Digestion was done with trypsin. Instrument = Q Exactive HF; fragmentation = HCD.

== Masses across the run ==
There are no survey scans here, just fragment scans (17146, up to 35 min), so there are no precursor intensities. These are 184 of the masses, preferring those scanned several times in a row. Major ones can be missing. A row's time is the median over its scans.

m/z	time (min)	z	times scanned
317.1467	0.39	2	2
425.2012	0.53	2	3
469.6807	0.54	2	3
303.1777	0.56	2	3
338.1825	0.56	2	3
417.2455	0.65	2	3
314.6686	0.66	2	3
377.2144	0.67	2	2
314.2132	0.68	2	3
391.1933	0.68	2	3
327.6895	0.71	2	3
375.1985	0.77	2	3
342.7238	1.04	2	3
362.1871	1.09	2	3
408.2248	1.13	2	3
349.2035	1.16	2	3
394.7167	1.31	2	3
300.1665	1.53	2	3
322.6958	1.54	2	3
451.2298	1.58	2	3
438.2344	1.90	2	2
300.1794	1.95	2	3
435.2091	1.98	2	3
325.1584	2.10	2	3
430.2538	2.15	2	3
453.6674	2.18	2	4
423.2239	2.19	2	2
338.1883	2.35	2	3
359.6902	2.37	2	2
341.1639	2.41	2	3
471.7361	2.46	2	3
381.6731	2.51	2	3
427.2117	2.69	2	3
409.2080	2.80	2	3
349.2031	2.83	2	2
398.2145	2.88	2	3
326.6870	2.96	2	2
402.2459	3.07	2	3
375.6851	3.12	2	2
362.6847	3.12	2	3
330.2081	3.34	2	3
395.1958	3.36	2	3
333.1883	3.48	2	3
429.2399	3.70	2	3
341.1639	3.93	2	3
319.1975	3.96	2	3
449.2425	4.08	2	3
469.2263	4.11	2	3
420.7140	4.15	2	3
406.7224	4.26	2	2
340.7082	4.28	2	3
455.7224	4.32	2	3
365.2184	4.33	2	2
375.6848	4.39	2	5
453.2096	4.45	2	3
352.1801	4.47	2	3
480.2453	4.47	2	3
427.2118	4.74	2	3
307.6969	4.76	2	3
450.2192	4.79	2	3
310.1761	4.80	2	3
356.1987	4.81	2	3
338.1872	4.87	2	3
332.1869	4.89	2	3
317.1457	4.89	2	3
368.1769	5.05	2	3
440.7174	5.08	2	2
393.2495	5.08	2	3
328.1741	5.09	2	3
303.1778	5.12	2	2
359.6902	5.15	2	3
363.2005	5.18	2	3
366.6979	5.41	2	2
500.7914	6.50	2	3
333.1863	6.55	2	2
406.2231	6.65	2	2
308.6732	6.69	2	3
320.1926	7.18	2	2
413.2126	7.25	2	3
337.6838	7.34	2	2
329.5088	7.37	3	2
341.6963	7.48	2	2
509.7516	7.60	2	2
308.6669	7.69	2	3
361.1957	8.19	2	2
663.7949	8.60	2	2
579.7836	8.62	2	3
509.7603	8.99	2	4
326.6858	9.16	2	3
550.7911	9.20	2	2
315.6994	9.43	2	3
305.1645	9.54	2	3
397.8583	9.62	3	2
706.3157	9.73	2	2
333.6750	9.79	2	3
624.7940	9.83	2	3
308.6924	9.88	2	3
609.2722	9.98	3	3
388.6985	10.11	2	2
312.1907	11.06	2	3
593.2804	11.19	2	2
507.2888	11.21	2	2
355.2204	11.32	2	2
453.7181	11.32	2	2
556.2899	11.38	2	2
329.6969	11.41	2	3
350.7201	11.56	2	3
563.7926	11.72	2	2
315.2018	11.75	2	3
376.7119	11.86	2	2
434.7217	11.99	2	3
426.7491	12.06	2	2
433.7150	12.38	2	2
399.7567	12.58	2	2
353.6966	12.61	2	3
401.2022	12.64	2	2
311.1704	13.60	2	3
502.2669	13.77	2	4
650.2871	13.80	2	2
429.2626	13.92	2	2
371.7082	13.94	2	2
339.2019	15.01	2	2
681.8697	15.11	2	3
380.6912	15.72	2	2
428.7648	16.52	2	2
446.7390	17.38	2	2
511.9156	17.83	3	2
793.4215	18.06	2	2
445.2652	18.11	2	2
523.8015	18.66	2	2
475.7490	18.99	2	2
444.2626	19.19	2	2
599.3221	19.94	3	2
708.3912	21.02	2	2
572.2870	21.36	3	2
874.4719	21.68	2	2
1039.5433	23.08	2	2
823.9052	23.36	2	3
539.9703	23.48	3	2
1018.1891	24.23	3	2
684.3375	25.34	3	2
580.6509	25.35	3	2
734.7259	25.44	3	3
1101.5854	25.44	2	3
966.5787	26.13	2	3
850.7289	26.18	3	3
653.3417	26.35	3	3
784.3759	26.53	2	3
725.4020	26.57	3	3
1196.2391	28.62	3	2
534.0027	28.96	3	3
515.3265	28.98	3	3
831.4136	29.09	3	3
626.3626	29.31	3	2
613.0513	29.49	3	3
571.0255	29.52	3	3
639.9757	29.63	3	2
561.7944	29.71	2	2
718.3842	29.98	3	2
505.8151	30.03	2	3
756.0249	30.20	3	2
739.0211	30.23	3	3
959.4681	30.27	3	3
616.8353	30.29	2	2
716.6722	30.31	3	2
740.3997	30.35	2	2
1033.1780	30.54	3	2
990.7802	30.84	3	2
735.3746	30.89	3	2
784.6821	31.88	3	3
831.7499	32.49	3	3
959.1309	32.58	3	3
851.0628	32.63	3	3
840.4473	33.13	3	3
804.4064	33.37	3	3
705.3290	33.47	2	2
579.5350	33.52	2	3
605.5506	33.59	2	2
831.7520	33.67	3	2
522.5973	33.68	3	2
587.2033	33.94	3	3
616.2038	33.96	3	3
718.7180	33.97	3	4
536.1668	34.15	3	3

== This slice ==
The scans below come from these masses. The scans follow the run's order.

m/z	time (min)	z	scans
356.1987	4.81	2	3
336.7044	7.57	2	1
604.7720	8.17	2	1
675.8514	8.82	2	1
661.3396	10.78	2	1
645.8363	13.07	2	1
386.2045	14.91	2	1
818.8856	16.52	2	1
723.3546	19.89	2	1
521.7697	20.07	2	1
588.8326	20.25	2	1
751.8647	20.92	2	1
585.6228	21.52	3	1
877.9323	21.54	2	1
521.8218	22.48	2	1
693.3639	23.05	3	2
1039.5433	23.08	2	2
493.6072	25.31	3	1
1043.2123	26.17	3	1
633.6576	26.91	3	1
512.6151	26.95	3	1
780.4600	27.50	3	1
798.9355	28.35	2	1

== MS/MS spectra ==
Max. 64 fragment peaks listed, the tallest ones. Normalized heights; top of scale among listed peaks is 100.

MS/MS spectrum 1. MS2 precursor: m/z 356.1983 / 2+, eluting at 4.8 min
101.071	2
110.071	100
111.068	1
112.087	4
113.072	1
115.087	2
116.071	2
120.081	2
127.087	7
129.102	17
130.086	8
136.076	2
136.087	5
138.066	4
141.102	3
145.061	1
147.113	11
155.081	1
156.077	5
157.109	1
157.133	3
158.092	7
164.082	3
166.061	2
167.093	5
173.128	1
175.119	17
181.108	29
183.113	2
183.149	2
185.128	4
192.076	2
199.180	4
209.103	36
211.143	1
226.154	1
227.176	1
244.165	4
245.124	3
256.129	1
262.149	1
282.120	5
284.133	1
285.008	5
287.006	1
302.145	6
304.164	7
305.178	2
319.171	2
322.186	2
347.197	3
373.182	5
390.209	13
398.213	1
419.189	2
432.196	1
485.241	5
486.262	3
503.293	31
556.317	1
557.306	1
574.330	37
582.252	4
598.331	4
Likeliest peptide: HALAGSR, probability 99%
Fragment matches:
m/z 110.071: imm. H
m/z 112.087: imm. R-NH3
m/z 145.061: GS internal
m/z 157.109: y1-H2O
m/z 157.133: AL-CO internal
m/z 158.092: y1-NH3
m/z 175.119: y1
m/z 181.108: a2
m/z 185.128: AL internal
m/z 209.103: b2
m/z 245.124: y2-NH3
m/z 262.149: y2
m/z 302.145: y3-NH3
m/z 319.171: y3
m/z 322.186: b3
m/z 373.182: y4-NH3
m/z 390.209: y4
m/z 486.262: y5-NH3
m/z 503.293: y5
m/z 556.317: y6-H2O
m/z 557.306: y6-NH3
m/z 574.330: y6

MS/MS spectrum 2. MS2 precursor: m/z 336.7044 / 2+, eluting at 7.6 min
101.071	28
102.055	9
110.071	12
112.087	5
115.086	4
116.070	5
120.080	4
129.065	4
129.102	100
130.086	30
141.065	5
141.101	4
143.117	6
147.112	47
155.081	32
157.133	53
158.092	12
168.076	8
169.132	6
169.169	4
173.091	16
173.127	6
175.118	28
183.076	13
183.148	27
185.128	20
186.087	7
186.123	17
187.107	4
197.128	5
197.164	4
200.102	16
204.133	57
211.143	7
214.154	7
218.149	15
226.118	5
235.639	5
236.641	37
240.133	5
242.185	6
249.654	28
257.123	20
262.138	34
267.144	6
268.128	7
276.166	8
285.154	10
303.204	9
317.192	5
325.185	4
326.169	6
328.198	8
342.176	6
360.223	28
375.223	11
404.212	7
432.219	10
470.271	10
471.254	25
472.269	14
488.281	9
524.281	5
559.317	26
Likeliest peptide: LAQGVGK, probability 95%
Fragment matches:
m/z 101.071: imm. Q
m/z 129.102: y1-H2O
m/z 130.086: y1-NH3
m/z 147.112: y1
m/z 157.133: a2
m/z 185.128: b2
m/z 186.123: y2-H2O
m/z 187.107: y2-NH3
m/z 204.133: y2
m/z 257.123: AQG internal
m/z 285.154: QGV internal
m/z 303.204: y3
m/z 342.176: QGVG internal
m/z 360.223: y4
m/z 471.254: y5-NH3
m/z 488.281: y5
m/z 559.317: y6

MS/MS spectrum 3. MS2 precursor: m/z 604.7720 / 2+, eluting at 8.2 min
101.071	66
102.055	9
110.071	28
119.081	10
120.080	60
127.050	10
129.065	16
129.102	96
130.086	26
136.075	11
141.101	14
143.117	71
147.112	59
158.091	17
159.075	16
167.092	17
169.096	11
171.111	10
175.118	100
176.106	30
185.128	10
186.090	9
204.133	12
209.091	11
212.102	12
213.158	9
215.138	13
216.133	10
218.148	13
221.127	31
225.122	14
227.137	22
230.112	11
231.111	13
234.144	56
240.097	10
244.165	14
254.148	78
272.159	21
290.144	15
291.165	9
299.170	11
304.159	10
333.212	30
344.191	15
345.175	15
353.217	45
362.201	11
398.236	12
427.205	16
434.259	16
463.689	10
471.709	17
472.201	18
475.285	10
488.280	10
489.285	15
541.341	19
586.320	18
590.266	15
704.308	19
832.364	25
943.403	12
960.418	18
Likeliest peptide: FTQQNYHDR, probability 98%
Fragment matches:
m/z 101.071: imm. Q
m/z 110.071: imm. H
m/z 120.080: imm. F
m/z 136.075: imm. Y
m/z 158.091: y1-NH3
m/z 175.118: y1
m/z 221.127: a2
m/z 231.111: b2-H2O
m/z 290.144: y2
m/z 427.205: y3
m/z 471.709: y7-H2O(2+)
m/z 472.201: y7-NH3(2+)
m/z 590.266: y4
m/z 704.308: y5
m/z 832.364: y6
m/z 943.403: y7-NH3
m/z 960.418: y7

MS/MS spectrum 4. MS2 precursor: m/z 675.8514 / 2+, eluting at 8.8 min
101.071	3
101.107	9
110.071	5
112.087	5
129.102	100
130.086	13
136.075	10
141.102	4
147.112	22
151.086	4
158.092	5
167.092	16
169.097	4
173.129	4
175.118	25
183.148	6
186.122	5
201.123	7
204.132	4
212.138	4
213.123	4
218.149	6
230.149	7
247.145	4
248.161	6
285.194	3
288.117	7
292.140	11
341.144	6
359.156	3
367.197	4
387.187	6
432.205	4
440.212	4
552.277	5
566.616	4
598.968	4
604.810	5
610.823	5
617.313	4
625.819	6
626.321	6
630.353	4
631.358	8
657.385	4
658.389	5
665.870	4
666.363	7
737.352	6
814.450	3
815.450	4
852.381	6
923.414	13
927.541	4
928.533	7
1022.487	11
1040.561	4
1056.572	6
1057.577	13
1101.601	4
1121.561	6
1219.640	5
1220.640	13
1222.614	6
Likeliest peptide: KTVVADNAGQGYK, probability 98%
Fragment matches:
m/z 101.071: imm. Q
m/z 101.107: a1
m/z 129.102: y1-H2O
m/z 130.086: y1-NH3
m/z 136.075: imm. Y
m/z 147.112: y1
m/z 212.138: b2-H2O
m/z 213.123: b2-NH3
m/z 230.149: b2
m/z 367.197: y3
m/z 552.277: y5
m/z 737.352: y7
m/z 852.381: y8
m/z 923.414: y9
m/z 1022.487: y10
m/z 1121.561: y11
m/z 1222.614: y12

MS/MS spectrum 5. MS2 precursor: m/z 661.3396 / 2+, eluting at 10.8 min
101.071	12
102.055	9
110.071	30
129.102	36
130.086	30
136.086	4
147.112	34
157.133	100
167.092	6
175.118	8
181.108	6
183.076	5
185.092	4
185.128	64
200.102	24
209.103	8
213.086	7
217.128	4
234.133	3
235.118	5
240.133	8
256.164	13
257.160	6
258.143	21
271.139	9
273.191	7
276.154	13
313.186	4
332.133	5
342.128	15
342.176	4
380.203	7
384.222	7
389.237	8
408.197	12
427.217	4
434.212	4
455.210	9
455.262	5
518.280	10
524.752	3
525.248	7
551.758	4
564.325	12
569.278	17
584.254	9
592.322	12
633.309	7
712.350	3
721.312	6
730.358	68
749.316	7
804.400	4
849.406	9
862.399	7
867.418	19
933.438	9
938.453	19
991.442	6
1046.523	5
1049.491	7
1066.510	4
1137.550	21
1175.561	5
Likeliest peptide: AIAQAHPDELEK, probability 99%
Fragment matches:
m/z 101.071: imm. Q
m/z 102.055: imm. E
m/z 110.071: imm. H
m/z 129.102: y1-H2O
m/z 130.086: y1-NH3
m/z 147.112: y1
m/z 157.133: a2
m/z 181.108: AH-CO internal
m/z 185.092: PD-CO internal
m/z 185.128: b2
m/z 200.102: AQ internal
m/z 209.103: AH internal
m/z 213.086: PD internal
m/z 235.118: HP internal
m/z 256.164: b3
m/z 258.143: y2-H2O
m/z 271.139: AQA internal
m/z 276.154: y2
m/z 313.186: IAQ internal
m/z 342.128: PDE internal
m/z 384.222: b4
m/z 389.237: y3
m/z 408.197: AQAH internal
m/z 434.212: y7(2+)
m/z 455.210: PDEL internal
m/z 455.262: b5
m/z 518.280: y4
m/z 524.752: y9-H2O(2+)
m/z 525.248: y9-NH3(2+)
m/z 564.325: a6
m/z 569.278: y10(2+)
m/z 584.254: PDELE internal
m/z 592.322: b6
m/z 633.309: y5
m/z 712.350: y6-H2O
m/z 730.358: y6
m/z 804.400: b8
m/z 849.406: y7-H2O
m/z 867.418: y7
m/z 933.438: b9
m/z 938.453: y8
m/z 1046.523: b10
m/z 1049.491: y9-NH3
m/z 1066.510: y9
m/z 1137.550: y10
m/z 1175.561: b11

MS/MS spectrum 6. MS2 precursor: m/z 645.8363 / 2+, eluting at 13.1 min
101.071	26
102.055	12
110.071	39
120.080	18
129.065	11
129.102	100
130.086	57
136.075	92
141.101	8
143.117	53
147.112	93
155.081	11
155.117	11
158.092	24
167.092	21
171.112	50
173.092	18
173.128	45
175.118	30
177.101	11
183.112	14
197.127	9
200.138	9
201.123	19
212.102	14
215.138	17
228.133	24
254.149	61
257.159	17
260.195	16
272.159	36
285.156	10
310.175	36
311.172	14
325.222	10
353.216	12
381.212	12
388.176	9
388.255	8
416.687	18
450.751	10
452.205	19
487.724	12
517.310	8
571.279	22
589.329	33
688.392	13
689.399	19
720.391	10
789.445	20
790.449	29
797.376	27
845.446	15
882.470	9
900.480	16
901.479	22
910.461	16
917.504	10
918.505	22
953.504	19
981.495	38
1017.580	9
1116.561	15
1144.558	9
Likeliest peptide: EIGRDPELAYK, probability 99%
Fragment matches:
m/z 102.055: a1
m/z 129.102: y1-H2O
m/z 130.086: y1-NH3
m/z 136.075: imm. Y
m/z 147.112: y1
m/z 215.138: a2
m/z 272.159: a3
m/z 310.175: y2
m/z 381.212: y3
m/z 571.279: b5
m/z 720.391: y6
m/z 797.376: b7
m/z 882.470: a8
m/z 910.461: b8
m/z 953.504: a9
m/z 981.495: b9
m/z 1116.561: a10
m/z 1144.558: b10

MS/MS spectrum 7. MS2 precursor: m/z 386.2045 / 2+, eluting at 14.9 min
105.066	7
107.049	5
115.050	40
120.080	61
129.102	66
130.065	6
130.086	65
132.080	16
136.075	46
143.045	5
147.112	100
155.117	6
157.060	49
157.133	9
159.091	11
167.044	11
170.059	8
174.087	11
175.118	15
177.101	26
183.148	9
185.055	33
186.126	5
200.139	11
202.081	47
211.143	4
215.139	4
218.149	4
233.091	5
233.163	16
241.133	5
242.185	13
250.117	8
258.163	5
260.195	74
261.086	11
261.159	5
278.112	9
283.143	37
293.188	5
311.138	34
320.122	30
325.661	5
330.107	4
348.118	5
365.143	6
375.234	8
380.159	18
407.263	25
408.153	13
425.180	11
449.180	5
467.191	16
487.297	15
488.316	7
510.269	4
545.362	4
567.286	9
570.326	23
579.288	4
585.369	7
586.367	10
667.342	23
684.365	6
Likeliest peptide: no reliable match

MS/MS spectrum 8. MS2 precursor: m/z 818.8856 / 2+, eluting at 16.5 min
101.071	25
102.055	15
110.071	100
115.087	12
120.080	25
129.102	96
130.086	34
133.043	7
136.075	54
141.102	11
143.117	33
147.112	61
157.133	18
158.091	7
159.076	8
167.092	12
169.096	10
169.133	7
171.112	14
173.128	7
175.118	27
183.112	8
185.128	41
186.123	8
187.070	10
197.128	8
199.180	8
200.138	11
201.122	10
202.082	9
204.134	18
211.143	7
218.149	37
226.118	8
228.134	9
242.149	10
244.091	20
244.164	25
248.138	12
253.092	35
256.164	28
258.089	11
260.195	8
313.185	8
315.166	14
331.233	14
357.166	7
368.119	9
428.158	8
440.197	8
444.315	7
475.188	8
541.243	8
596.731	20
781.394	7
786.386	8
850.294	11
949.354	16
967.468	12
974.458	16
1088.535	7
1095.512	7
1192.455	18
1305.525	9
Likeliest peptide: HDDM[+15.9949]YTAVNELIAK as its M+1 isotope, probability 99%
Fragment matches:
m/z 102.055: imm. E
m/z 110.071: imm. H
m/z 129.102: y1-H2O
m/z 130.086: y1-NH3
m/z 136.075: imm. Y
m/z 147.112: y1
m/z 200.138: y2-H2O
m/z 201.122: y2-NH3
m/z 218.149: y2
m/z 253.092: b2
m/z 331.233: y3
m/z 368.119: b3
m/z 444.315: y4
m/z 475.188: b8(2+)
m/z 596.731: b10(2+)
m/z 786.386: p-CH4SO(2+)
m/z 850.294: b7
m/z 1192.455: b10
m/z 1305.525: b11

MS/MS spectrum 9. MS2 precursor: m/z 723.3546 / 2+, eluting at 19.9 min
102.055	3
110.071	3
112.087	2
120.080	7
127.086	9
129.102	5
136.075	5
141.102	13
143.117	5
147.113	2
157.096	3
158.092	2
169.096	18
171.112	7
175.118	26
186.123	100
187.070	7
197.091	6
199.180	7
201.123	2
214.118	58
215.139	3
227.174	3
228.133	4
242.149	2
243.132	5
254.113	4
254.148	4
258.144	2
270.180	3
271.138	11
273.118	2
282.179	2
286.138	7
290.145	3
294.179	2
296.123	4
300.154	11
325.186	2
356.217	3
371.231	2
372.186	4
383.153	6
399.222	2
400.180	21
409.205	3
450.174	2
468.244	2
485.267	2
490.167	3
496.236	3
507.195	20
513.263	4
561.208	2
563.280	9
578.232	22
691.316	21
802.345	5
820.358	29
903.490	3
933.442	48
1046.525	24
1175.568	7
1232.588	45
Likeliest peptide: NVGEIIELAGC[+57.0215]DR, probability 99%
Fragment matches:
m/z 102.055: imm. E
m/z 112.087: imm. R-NH3
m/z 129.102: VG-CO internal
m/z 157.096: VG internal
m/z 158.092: y1-NH3
m/z 175.118: y1
m/z 186.123: a2
m/z 187.070: GE internal
m/z 197.091: b2-NH3
m/z 199.180: II-CO internal
m/z 214.118: b2
m/z 215.139: EI-CO internal
m/z 227.174: II internal
m/z 242.149: LAG internal
m/z 243.132: EI internal
m/z 254.113: b3-NH3
m/z 271.138: b3
m/z 273.118: y2-NH3
m/z 286.138: VGE internal
m/z 290.145: y2
m/z 300.154: GEI internal
m/z 356.217: EII internal
m/z 372.186: a4
m/z 383.153: b4-NH3
m/z 399.222: VGEI internal
m/z 400.180: b4
m/z 450.174: y3
m/z 485.267: a5
m/z 490.167: y4-NH3
m/z 496.236: b5-NH3
m/z 507.195: y4
m/z 513.263: b5
m/z 561.208: y5-NH3
m/z 578.232: y5
m/z 691.316: y6
m/z 802.345: y7-H2O
m/z 820.358: y7
m/z 933.442: y8
m/z 1046.525: y9
m/z 1175.568: y10
m/z 1232.588: y11

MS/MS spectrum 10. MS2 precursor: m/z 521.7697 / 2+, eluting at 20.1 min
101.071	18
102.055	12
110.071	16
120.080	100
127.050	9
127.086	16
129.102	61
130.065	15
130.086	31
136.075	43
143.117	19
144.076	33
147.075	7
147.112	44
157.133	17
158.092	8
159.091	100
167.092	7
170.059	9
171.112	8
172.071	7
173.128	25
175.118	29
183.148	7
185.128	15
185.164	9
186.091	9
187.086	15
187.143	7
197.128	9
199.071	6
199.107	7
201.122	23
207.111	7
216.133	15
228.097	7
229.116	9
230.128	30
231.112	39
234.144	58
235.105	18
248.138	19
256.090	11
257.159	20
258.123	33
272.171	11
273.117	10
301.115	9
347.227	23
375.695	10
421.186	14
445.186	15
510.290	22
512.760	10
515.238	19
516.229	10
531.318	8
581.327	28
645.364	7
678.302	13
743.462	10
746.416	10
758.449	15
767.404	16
Likeliest peptide: QFWAYLSK, probability 99%
Fragment matches:
m/z 101.071: a1
m/z 120.080: imm. F
m/z 129.102: y1-H2O
m/z 130.086: y1-NH3
m/z 136.075: imm. Y
m/z 147.112: y1
m/z 159.091: imm. W
m/z 173.128: LS-CO internal
m/z 201.122: LS internal
m/z 207.111: AY-CO internal
m/z 216.133: y2-H2O
m/z 234.144: y2
m/z 235.105: AY internal
m/z 248.138: a2
m/z 258.123: b2-H2O
m/z 347.227: y3
m/z 375.695: y6-NH3(2+)
m/z 421.186: WAY internal
m/z 445.186: b3-NH3
m/z 510.290: y4
m/z 512.760: p-H2O(2+)
m/z 515.238: b4-H2O
m/z 581.327: y5
m/z 678.302: b5-H2O
m/z 767.404: y6

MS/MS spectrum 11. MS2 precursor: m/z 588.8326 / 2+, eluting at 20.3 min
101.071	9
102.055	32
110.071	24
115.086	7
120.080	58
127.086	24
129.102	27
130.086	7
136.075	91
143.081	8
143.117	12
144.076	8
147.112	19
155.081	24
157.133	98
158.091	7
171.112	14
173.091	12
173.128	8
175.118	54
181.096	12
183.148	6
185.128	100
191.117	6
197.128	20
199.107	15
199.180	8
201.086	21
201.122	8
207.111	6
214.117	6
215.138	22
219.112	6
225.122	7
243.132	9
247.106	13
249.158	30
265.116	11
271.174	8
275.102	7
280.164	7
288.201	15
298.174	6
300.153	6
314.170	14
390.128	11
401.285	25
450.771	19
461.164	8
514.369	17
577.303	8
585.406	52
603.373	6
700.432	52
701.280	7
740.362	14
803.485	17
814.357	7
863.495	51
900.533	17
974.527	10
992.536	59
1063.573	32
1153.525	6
Likeliest peptide: LAEYDALLIR, probability 99%
Fragment matches:
m/z 102.055: imm. E
m/z 136.075: imm. Y
m/z 157.133: a2
m/z 158.091: y1-NH3
m/z 173.091: AE-CO internal
m/z 175.118: y1
m/z 185.128: b2
m/z 201.086: AE internal
m/z 271.174: y2-NH3
m/z 288.201: y2
m/z 300.153: DAL internal
m/z 314.170: b3
m/z 401.285: y3
m/z 514.369: y4
m/z 585.406: y5
m/z 700.432: y6
m/z 863.495: y7
m/z 974.527: y8-H2O
m/z 992.536: y8
m/z 1063.573: y9

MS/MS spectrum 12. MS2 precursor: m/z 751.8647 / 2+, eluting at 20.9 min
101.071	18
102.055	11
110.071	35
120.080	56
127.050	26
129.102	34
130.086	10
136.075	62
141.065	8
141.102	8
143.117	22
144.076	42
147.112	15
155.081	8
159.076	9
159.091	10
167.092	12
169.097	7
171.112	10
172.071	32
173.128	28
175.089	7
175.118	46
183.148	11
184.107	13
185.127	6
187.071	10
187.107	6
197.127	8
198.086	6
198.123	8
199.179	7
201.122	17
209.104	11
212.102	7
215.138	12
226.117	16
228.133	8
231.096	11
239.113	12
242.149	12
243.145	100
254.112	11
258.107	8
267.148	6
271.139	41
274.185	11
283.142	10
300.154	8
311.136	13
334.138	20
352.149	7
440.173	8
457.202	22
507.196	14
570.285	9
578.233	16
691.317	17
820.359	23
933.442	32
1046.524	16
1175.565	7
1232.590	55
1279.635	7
Compared with scan 9, this peptide measures about 57.02 Da heavier. Recurring here: that scan's y4, y5, y6, y7, y8, y9, y10 and y11. Moved by the same mass: scan 9's b2 to 271.139, b4 to 457.202, b5 to 570.285.
Likeliest peptide: [+57.0215]-NVGEIIELAGC[+57.0215]DR, probability 65%
Fragment matches:
m/z 102.055: imm. E
m/z 144.076: a1
m/z 159.076: GE-CO internal
m/z 172.071: b1
m/z 175.118: y1
m/z 185.127: LA internal
m/z 187.071: GE internal
m/z 242.149: LAG internal
m/z 243.145: a2
m/z 254.112: b2-NH3
m/z 271.139: b2
m/z 300.154: GEI internal
m/z 311.136: b3-NH3
m/z 440.173: b4-NH3
m/z 457.202: b4
m/z 507.196: y4
m/z 570.285: b5
m/z 578.233: y5
m/z 691.317: y6
m/z 820.359: y7
m/z 933.442: y8
m/z 1046.524: y9
m/z 1175.565: y10
m/z 1232.590: y11

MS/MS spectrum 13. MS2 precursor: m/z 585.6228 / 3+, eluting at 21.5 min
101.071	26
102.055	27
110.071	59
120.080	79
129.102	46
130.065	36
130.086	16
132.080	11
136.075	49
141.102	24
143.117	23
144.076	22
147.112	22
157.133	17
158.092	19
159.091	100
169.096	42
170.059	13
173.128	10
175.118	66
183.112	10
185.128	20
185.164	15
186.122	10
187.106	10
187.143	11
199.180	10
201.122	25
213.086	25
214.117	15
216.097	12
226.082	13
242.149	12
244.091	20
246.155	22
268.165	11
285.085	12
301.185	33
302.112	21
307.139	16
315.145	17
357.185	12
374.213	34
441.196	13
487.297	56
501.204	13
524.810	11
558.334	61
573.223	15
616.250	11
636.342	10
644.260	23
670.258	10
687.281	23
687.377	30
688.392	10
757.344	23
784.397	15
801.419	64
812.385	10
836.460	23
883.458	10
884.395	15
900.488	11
Likeliest peptide: WDWQAPAVNEALQAR, probability 99%
Fragment matches:
m/z 101.071: imm. Q
m/z 102.055: imm. E
m/z 158.092: y1-NH3
m/z 159.091: imm. W
m/z 175.118: y1
m/z 246.155: y2
m/z 268.165: PAV internal
m/z 302.112: b2
m/z 357.185: y3-NH3
m/z 374.213: y3
m/z 487.297: y4
m/z 501.204: DWQA internal
m/z 558.334: y5
m/z 616.250: b4
m/z 670.258: b5-NH3
m/z 687.281: b5
m/z 687.377: y6
m/z 784.397: y7-NH3
m/z 801.419: y7
m/z 883.458: y8-NH3
m/z 900.488: y8

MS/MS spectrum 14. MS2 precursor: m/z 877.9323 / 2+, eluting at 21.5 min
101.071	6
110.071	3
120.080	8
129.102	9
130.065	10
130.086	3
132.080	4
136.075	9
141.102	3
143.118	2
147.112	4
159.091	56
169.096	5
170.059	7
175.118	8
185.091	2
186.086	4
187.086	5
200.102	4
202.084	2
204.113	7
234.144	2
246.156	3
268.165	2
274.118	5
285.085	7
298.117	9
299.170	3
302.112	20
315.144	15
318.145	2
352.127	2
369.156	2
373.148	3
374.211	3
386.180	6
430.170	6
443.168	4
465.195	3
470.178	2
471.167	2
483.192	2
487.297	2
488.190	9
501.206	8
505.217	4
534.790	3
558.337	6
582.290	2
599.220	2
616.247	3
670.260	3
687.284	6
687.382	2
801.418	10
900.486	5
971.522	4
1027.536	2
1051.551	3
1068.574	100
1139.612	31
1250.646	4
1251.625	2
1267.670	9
The same neutral mass as scan 13, in a different charge state and at about the same time. Recurring here: scan 13's y1, y2, y3, y4, y5, y6, y7 and y8.
Likeliest peptide: WDWQAPAVNEALQAR, probability 99%
Fragment matches:
m/z 101.071: imm. Q
m/z 141.102: AP-CO internal
m/z 159.091: imm. W
m/z 169.096: AP internal
m/z 175.118: y1
m/z 200.102: QA internal
m/z 246.156: y2
m/z 268.165: PAV internal
m/z 274.118: a2
m/z 302.112: b2
m/z 315.144: WQ internal
m/z 374.211: y3
m/z 386.180: WQA internal
m/z 430.170: DWQ internal
m/z 470.178: b3-H2O
m/z 487.297: y4
m/z 488.190: b3
m/z 501.206: DWQA internal
m/z 534.790: y10(2+)
m/z 558.337: y5
m/z 599.220: b4-NH3
m/z 616.247: b4
m/z 670.260: b5-NH3
m/z 687.284: b5
m/z 687.382: y6
m/z 801.418: y7
m/z 900.486: y8
m/z 971.522: y9
m/z 1051.551: y10-NH3
m/z 1068.574: y10
m/z 1139.612: y11
m/z 1250.646: y12-NH3
m/z 1267.670: y12

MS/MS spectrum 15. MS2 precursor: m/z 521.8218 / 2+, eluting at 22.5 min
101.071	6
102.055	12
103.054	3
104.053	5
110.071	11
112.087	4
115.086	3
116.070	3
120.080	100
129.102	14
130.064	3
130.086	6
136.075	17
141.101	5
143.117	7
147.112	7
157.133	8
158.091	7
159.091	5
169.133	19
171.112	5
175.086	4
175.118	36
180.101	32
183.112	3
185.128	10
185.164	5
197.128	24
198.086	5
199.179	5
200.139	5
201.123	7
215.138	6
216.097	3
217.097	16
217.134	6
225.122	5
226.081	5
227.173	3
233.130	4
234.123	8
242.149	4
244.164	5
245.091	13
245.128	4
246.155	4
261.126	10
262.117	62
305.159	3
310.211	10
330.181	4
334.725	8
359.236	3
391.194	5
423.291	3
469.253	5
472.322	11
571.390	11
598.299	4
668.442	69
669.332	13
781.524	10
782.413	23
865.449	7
Likeliest peptide: FNLPVLIAR, probability 99%
Fragment matches:
m/z 112.087: imm. R-NH3
m/z 120.080: imm. F
m/z 157.133: IA-CO internal
m/z 158.091: y1-NH3
m/z 169.133: PV-CO internal
m/z 175.118: y1
m/z 185.128: IA internal
m/z 197.128: PV internal
m/z 199.179: LI-CO internal
m/z 227.173: LI internal
m/z 234.123: a2
m/z 245.091: b2-NH3
m/z 246.155: y2
m/z 262.117: b2
m/z 310.211: LPV internal
m/z 334.725: y6(2+)
m/z 359.236: y3
m/z 472.322: y4
m/z 571.390: y5
m/z 668.442: y6
m/z 781.524: y7

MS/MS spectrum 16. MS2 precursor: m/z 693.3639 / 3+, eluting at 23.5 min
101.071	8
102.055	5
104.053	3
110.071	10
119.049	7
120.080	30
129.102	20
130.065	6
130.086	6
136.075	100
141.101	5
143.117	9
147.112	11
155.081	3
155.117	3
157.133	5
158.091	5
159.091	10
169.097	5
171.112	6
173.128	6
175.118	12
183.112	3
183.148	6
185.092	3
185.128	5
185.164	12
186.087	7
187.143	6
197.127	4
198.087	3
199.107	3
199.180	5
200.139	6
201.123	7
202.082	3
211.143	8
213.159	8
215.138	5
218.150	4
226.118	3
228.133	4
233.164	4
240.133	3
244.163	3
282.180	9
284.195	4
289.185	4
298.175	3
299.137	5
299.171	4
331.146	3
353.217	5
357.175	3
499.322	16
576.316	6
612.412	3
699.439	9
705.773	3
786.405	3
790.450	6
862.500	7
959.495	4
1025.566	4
Likeliest peptide: LVALNSEYYYYSLPLAAK, probability 99%
Fragment matches:
m/z 102.055: imm. E
m/z 129.102: y1-H2O
m/z 130.086: y1-NH3
m/z 136.075: imm. Y
m/z 147.112: y1
m/z 185.164: a2
m/z 200.139: y2-H2O
m/z 201.123: y2-NH3
m/z 213.159: b2
m/z 218.150: y2
m/z 282.180: PLA internal
m/z 284.195: b3
m/z 289.185: y3
m/z 298.175: SLP internal
m/z 299.171: ALN internal
m/z 353.217: PLAA internal
m/z 499.322: y5
m/z 612.412: y6
m/z 699.439: y7
m/z 862.500: y8
m/z 1025.566: y9

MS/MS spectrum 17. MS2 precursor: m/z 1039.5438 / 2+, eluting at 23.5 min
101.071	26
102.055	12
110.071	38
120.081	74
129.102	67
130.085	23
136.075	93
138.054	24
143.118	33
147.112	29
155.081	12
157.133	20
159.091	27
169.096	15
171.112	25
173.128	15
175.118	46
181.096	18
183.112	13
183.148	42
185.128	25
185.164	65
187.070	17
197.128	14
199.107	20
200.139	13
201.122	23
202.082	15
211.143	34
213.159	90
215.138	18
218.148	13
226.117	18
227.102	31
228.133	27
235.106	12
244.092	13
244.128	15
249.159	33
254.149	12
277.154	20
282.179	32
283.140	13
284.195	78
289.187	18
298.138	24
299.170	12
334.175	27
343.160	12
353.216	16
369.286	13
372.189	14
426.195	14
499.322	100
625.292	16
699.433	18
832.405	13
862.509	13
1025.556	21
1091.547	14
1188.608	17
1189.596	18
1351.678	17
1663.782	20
Same neutral mass as scan 16, in a different charge state and at about the same time. The peaks in common include that scan's b3, y1, y2, y3, y5, y7, y8 and y9.
Likeliest peptide: LVALNSEYYYYSLPLAAK, probability 99%
Fragment matches:
m/z 102.055: imm. E
m/z 129.102: y1-H2O
m/z 130.085: y1-NH3
m/z 136.075: imm. Y
m/z 147.112: y1
m/z 185.164: a2
m/z 200.139: y2-H2O
m/z 201.122: y2-NH3
m/z 213.159: b2
m/z 218.148: y2
m/z 282.179: PLA internal
m/z 284.195: b3
m/z 289.187: y3
m/z 299.170: ALN internal
m/z 353.216: PLAA internal
m/z 499.322: y5
m/z 699.433: y7
m/z 832.405: y14-H2O(2+)
m/z 862.509: y8
m/z 1025.556: y9
m/z 1188.608: y10
m/z 1351.678: y11
m/z 1663.782: y14-H2O

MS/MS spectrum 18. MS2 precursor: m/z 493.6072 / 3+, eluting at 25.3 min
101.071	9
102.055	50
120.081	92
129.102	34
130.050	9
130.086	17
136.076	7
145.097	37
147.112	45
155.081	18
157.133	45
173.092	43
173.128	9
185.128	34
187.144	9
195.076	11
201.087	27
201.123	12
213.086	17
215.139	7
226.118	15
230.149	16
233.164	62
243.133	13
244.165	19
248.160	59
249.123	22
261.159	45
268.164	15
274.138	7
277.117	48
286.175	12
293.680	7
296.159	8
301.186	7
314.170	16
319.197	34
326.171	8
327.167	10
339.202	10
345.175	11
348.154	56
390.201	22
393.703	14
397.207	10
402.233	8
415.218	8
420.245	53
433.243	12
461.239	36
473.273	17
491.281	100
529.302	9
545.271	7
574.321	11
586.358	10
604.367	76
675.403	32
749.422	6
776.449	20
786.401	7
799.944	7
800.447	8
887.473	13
Likeliest peptide: IFEALETALATATK, probability 99%
Fragment matches:
m/z 102.055: imm. E
m/z 120.081: imm. F
m/z 129.102: y1-H2O
m/z 130.086: y1-NH3
m/z 145.097: TA-CO internal
m/z 147.112: y1
m/z 155.081: TA-H2O internal
m/z 157.133: AL-CO internal
m/z 173.092: TA internal
m/z 185.128: AL internal
m/z 201.087: EA internal
m/z 215.139: LE-CO internal
m/z 230.149: y2-H2O
m/z 233.164: a2
m/z 243.133: LE internal
m/z 248.160: y2
m/z 249.123: FE-CO internal
m/z 261.159: b2
m/z 268.164: TAL-H2O internal
m/z 274.138: TAT internal
m/z 277.117: FE internal
m/z 286.175: TAL internal
m/z 293.680: y6-H2O(2+)
m/z 296.159: EAL-H2O internal
m/z 301.186: y3-H2O
m/z 314.170: EAL internal
m/z 319.197: y3
m/z 345.175: ATAT internal
m/z 348.154: FEA internal
m/z 390.201: b3
m/z 402.233: y4-H2O
m/z 415.218: ALET internal
m/z 420.245: y4
m/z 433.243: a4
m/z 461.239: b4
m/z 473.273: y5-H2O
m/z 491.281: y5
m/z 574.321: b5
m/z 586.358: y6-H2O
m/z 604.367: y6
m/z 675.403: y7
m/z 776.449: y8
m/z 786.401: b7-H2O
m/z 887.473: y9-H2O

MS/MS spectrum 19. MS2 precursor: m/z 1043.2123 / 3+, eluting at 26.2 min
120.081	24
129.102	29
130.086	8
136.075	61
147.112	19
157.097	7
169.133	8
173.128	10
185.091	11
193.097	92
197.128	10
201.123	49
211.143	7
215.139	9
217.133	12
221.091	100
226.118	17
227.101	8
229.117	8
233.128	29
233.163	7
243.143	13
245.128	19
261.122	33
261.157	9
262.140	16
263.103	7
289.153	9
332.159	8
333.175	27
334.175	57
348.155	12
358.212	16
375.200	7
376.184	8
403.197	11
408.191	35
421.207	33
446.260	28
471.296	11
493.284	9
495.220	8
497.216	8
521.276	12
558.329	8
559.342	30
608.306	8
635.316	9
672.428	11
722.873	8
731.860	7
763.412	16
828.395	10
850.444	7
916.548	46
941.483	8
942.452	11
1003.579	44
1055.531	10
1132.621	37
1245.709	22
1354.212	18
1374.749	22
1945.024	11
Likeliest peptide: GYLSPYFINKPETGSVELESPFILLADK, probability 99%
Fragment matches:
m/z 120.081: imm. F
m/z 129.102: y1-H2O
m/z 130.086: y1-NH3
m/z 136.075: imm. Y
m/z 147.112: y1
m/z 157.097: SP-CO internal
m/z 173.128: LS-CO internal
m/z 185.091: SP internal
m/z 193.097: a2
m/z 201.123: LS internal
m/z 217.133: PF-CO internal
m/z 221.091: b2
m/z 227.101: PE internal
m/z 229.117: VE internal
m/z 233.128: PY-CO internal
m/z 233.163: FI-CO internal
m/z 243.143: NK internal
m/z 245.128: PF internal
m/z 261.122: PY internal
m/z 261.157: FI internal
m/z 262.140: y2
m/z 332.159: SPF internal
m/z 333.175: y3
m/z 334.175: b3
m/z 348.155: SPY internal
m/z 358.212: PFI internal
m/z 375.200: FIN internal
m/z 403.197: b4-H2O
m/z 408.191: PYF internal
m/z 421.207: b4
m/z 446.260: y4
m/z 471.296: PFIL internal
m/z 493.284: y9-H2O(2+)
m/z 495.220: SPYF internal
m/z 521.276: PYFI internal
m/z 559.342: y5
m/z 635.316: PYFIN internal
m/z 672.428: y6
m/z 763.412: PYFINK internal
m/z 828.395: b7
m/z 916.548: y8
m/z 941.483: b8
m/z 1003.579: y9
m/z 1132.621: y10
m/z 1245.709: y11
m/z 1354.212: y24(2+)
m/z 1374.749: y12
m/z 1945.024: y18

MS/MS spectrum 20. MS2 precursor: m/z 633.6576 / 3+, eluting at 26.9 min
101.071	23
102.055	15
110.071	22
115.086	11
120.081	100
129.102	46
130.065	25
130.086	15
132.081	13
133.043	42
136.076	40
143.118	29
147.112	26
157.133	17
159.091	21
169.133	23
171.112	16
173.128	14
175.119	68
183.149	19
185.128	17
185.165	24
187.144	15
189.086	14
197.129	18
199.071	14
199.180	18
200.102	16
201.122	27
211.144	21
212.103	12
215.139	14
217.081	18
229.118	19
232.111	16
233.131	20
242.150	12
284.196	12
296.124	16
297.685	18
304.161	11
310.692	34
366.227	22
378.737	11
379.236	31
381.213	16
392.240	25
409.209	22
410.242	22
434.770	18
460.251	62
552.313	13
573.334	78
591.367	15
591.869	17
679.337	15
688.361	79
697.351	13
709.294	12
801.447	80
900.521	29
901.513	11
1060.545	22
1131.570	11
Likeliest peptide: ESPLAQAAAC[+57.0215]VLDIGVER, probability 99%
Fragment matches:
m/z 101.071: imm. Q
m/z 102.055: a1
m/z 133.043: imm. C(cam)
m/z 175.119: y1
m/z 189.086: a2
m/z 199.071: b2-H2O
m/z 217.081: b2
m/z 296.124: b3-H2O
m/z 304.161: y2
m/z 409.209: b4-H2O
m/z 410.242: PLAQ internal
m/z 460.251: y4
m/z 552.313: PLAQAA internal
m/z 573.334: y5
m/z 679.337: b7-H2O
m/z 688.361: y6
m/z 697.351: b7
m/z 801.447: y7
m/z 900.521: y8
m/z 1060.545: y9

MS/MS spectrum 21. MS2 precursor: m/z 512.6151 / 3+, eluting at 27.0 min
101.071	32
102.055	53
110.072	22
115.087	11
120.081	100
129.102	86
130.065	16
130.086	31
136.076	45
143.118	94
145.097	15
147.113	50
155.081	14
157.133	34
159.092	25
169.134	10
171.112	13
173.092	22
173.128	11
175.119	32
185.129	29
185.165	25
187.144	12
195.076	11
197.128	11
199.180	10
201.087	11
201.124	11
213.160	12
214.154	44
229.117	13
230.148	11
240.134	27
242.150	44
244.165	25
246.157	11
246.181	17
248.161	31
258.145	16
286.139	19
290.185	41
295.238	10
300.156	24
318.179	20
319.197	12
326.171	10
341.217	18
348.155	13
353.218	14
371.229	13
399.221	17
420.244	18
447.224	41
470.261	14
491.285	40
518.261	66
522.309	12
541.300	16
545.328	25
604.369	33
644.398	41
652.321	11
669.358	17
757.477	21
Against scan 18, the neutral mass is about 57.02 Da heavier. Recurring here: that scan's y1, y2, y3, y4, y5 and y6. Shifted by that mass: that scan's b2 to 318.179, b3 to 447.224, b4 to 518.261.
Likeliest peptide: [+57.0215]-IFEALETALATATK, probability 90%
Fragment matches:
m/z 102.055: imm. E
m/z 120.081: imm. F
m/z 129.102: y1-H2O
m/z 130.086: y1-NH3
m/z 143.118: a1
m/z 147.113: y1
m/z 171.112: b1
m/z 230.148: y2-H2O
m/z 248.161: y2
m/z 290.185: a2
m/z 318.179: b2
m/z 319.197: y3
m/z 348.155: FEA internal
m/z 420.244: y4
m/z 447.224: b3
m/z 491.285: y5
m/z 518.261: b4
m/z 604.369: y6

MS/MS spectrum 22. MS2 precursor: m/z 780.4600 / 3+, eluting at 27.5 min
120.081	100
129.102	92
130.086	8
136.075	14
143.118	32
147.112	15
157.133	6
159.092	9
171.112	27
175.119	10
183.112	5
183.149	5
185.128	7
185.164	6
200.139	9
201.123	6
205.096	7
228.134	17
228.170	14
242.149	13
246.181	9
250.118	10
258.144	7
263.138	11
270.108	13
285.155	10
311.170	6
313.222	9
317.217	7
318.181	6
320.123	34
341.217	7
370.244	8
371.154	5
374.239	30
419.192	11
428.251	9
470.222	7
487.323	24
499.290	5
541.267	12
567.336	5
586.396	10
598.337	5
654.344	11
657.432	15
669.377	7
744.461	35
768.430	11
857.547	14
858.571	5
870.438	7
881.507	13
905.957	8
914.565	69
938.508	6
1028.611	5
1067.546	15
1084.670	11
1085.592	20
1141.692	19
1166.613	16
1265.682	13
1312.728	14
Likeliest peptide: VKPGDTVAIFGLGGIGLSAVIGAVK, probability 99%
Fragment matches:
m/z 120.081: imm. F
m/z 129.102: y1-H2O
m/z 130.086: y1-NH3
m/z 143.118: VA-CO internal
m/z 147.112: y1
m/z 157.133: AI-CO internal
m/z 171.112: VA internal
m/z 183.112: b4-NH3(2+)
m/z 185.128: AI internal
m/z 201.123: TV internal
m/z 205.096: FG internal
m/z 228.134: GLG internal
m/z 228.170: b2
m/z 242.149: IGA internal
m/z 246.181: y2
m/z 258.144: GLS internal
m/z 270.108: PGD internal
m/z 285.155: GLGG internal
m/z 317.217: y3
m/z 318.181: IFG internal
m/z 341.217: LGGI internal
m/z 371.154: PGDT internal
m/z 374.239: y4
m/z 470.222: PGDTV internal
m/z 487.323: y5
m/z 586.396: y6
m/z 657.432: y7
m/z 744.461: y8
m/z 768.430: b8
m/z 857.547: y9
m/z 881.507: b9
m/z 914.565: y10
m/z 1084.670: y12
m/z 1085.592: b11
m/z 1141.692: y13
m/z 1312.728: b14
Looks chimeric with: DGFVIAGGGGM[+15.9949]VVVEELEHALAR/3 at m/z 781.40, with y1 175.119, b3 320.123, b4 419.192, y5 567.336, y8 938.508, y9 1067.546, y10 1166.613, y11 1265.682

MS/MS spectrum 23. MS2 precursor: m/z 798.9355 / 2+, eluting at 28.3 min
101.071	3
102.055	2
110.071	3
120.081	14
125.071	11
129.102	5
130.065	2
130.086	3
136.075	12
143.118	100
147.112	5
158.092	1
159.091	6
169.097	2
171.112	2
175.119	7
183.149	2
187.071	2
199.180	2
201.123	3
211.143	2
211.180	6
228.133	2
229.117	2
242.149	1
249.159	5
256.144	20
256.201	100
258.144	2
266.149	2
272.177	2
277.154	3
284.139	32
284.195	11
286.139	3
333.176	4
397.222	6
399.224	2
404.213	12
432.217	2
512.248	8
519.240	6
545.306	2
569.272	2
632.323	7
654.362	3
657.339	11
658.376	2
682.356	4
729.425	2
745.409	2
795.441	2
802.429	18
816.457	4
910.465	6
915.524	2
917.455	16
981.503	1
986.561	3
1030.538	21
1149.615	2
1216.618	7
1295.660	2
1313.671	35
Likeliest peptide: [+57.0215]-LLPWLDGLLDAGEK, probability 85%
Fragment matches:
m/z 102.055: imm. E
m/z 129.102: y1-H2O
m/z 130.086: y1-NH3
m/z 143.118: a1
m/z 147.112: y1
m/z 159.091: imm. W
m/z 171.112: b1
m/z 183.149: LP-CO internal
m/z 187.071: DA internal
m/z 201.123: LD-CO internal
m/z 211.143: LP internal
m/z 229.117: LD internal
m/z 256.144: PW-CO internal
m/z 256.201: a2
m/z 258.144: y2-H2O
m/z 284.139: PW internal
m/z 284.195: b2
m/z 286.139: LDG internal
m/z 333.176: y3
m/z 397.222: LPW internal
m/z 399.224: LDGL internal
m/z 404.213: y4
m/z 512.248: PWLD internal
m/z 519.240: y5
m/z 569.272: PWLDG internal
m/z 632.323: y6
m/z 657.339: y12(2+)
m/z 682.356: PWLDGL internal
m/z 745.409: y7
m/z 795.441: b6
m/z 802.429: y8
m/z 917.455: y9
m/z 1030.538: y10
m/z 1216.618: y11
m/z 1295.660: y12-H2O
m/z 1313.671: y12

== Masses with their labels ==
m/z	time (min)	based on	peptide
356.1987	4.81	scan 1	HALAGSR
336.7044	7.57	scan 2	LAQGVGK
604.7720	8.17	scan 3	FTQQNYHDR
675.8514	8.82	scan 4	KTVVADNAGQGYK
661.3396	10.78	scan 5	AIAQAHPDELEK
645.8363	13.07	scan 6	EIGRDPELAYK
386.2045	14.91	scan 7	unknown
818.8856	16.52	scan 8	HDDM[+15.9949]YTAVNELIAK as its M+1 isotope
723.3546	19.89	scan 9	NVGEIIELAGC[+57.0215]DR
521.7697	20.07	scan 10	QFWAYLSK
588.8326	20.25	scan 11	LAEYDALLIR
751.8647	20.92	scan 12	[+57.0215]-NVGEIIELAGC[+57.0215]DR (uncertain)
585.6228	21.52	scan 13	WDWQAPAVNEALQAR
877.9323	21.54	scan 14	WDWQAPAVNEALQAR
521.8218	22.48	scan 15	FNLPVLIAR
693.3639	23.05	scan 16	LVALNSEYYYYSLPLAAK
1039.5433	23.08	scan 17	LVALNSEYYYYSLPLAAK
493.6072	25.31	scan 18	IFEALETALATATK
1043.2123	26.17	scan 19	GYLSPYFINKPETGSVELESPFILLADK
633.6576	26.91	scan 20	ESPLAQAAAC[+57.0215]VLDIGVER
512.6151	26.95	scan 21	[+57.0215]-IFEALETALATATK
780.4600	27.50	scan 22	VKPGDTVAIFGLGGIGLSAVIGAVK
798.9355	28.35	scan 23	[+57.0215]-LLPWLDGLLDAGEK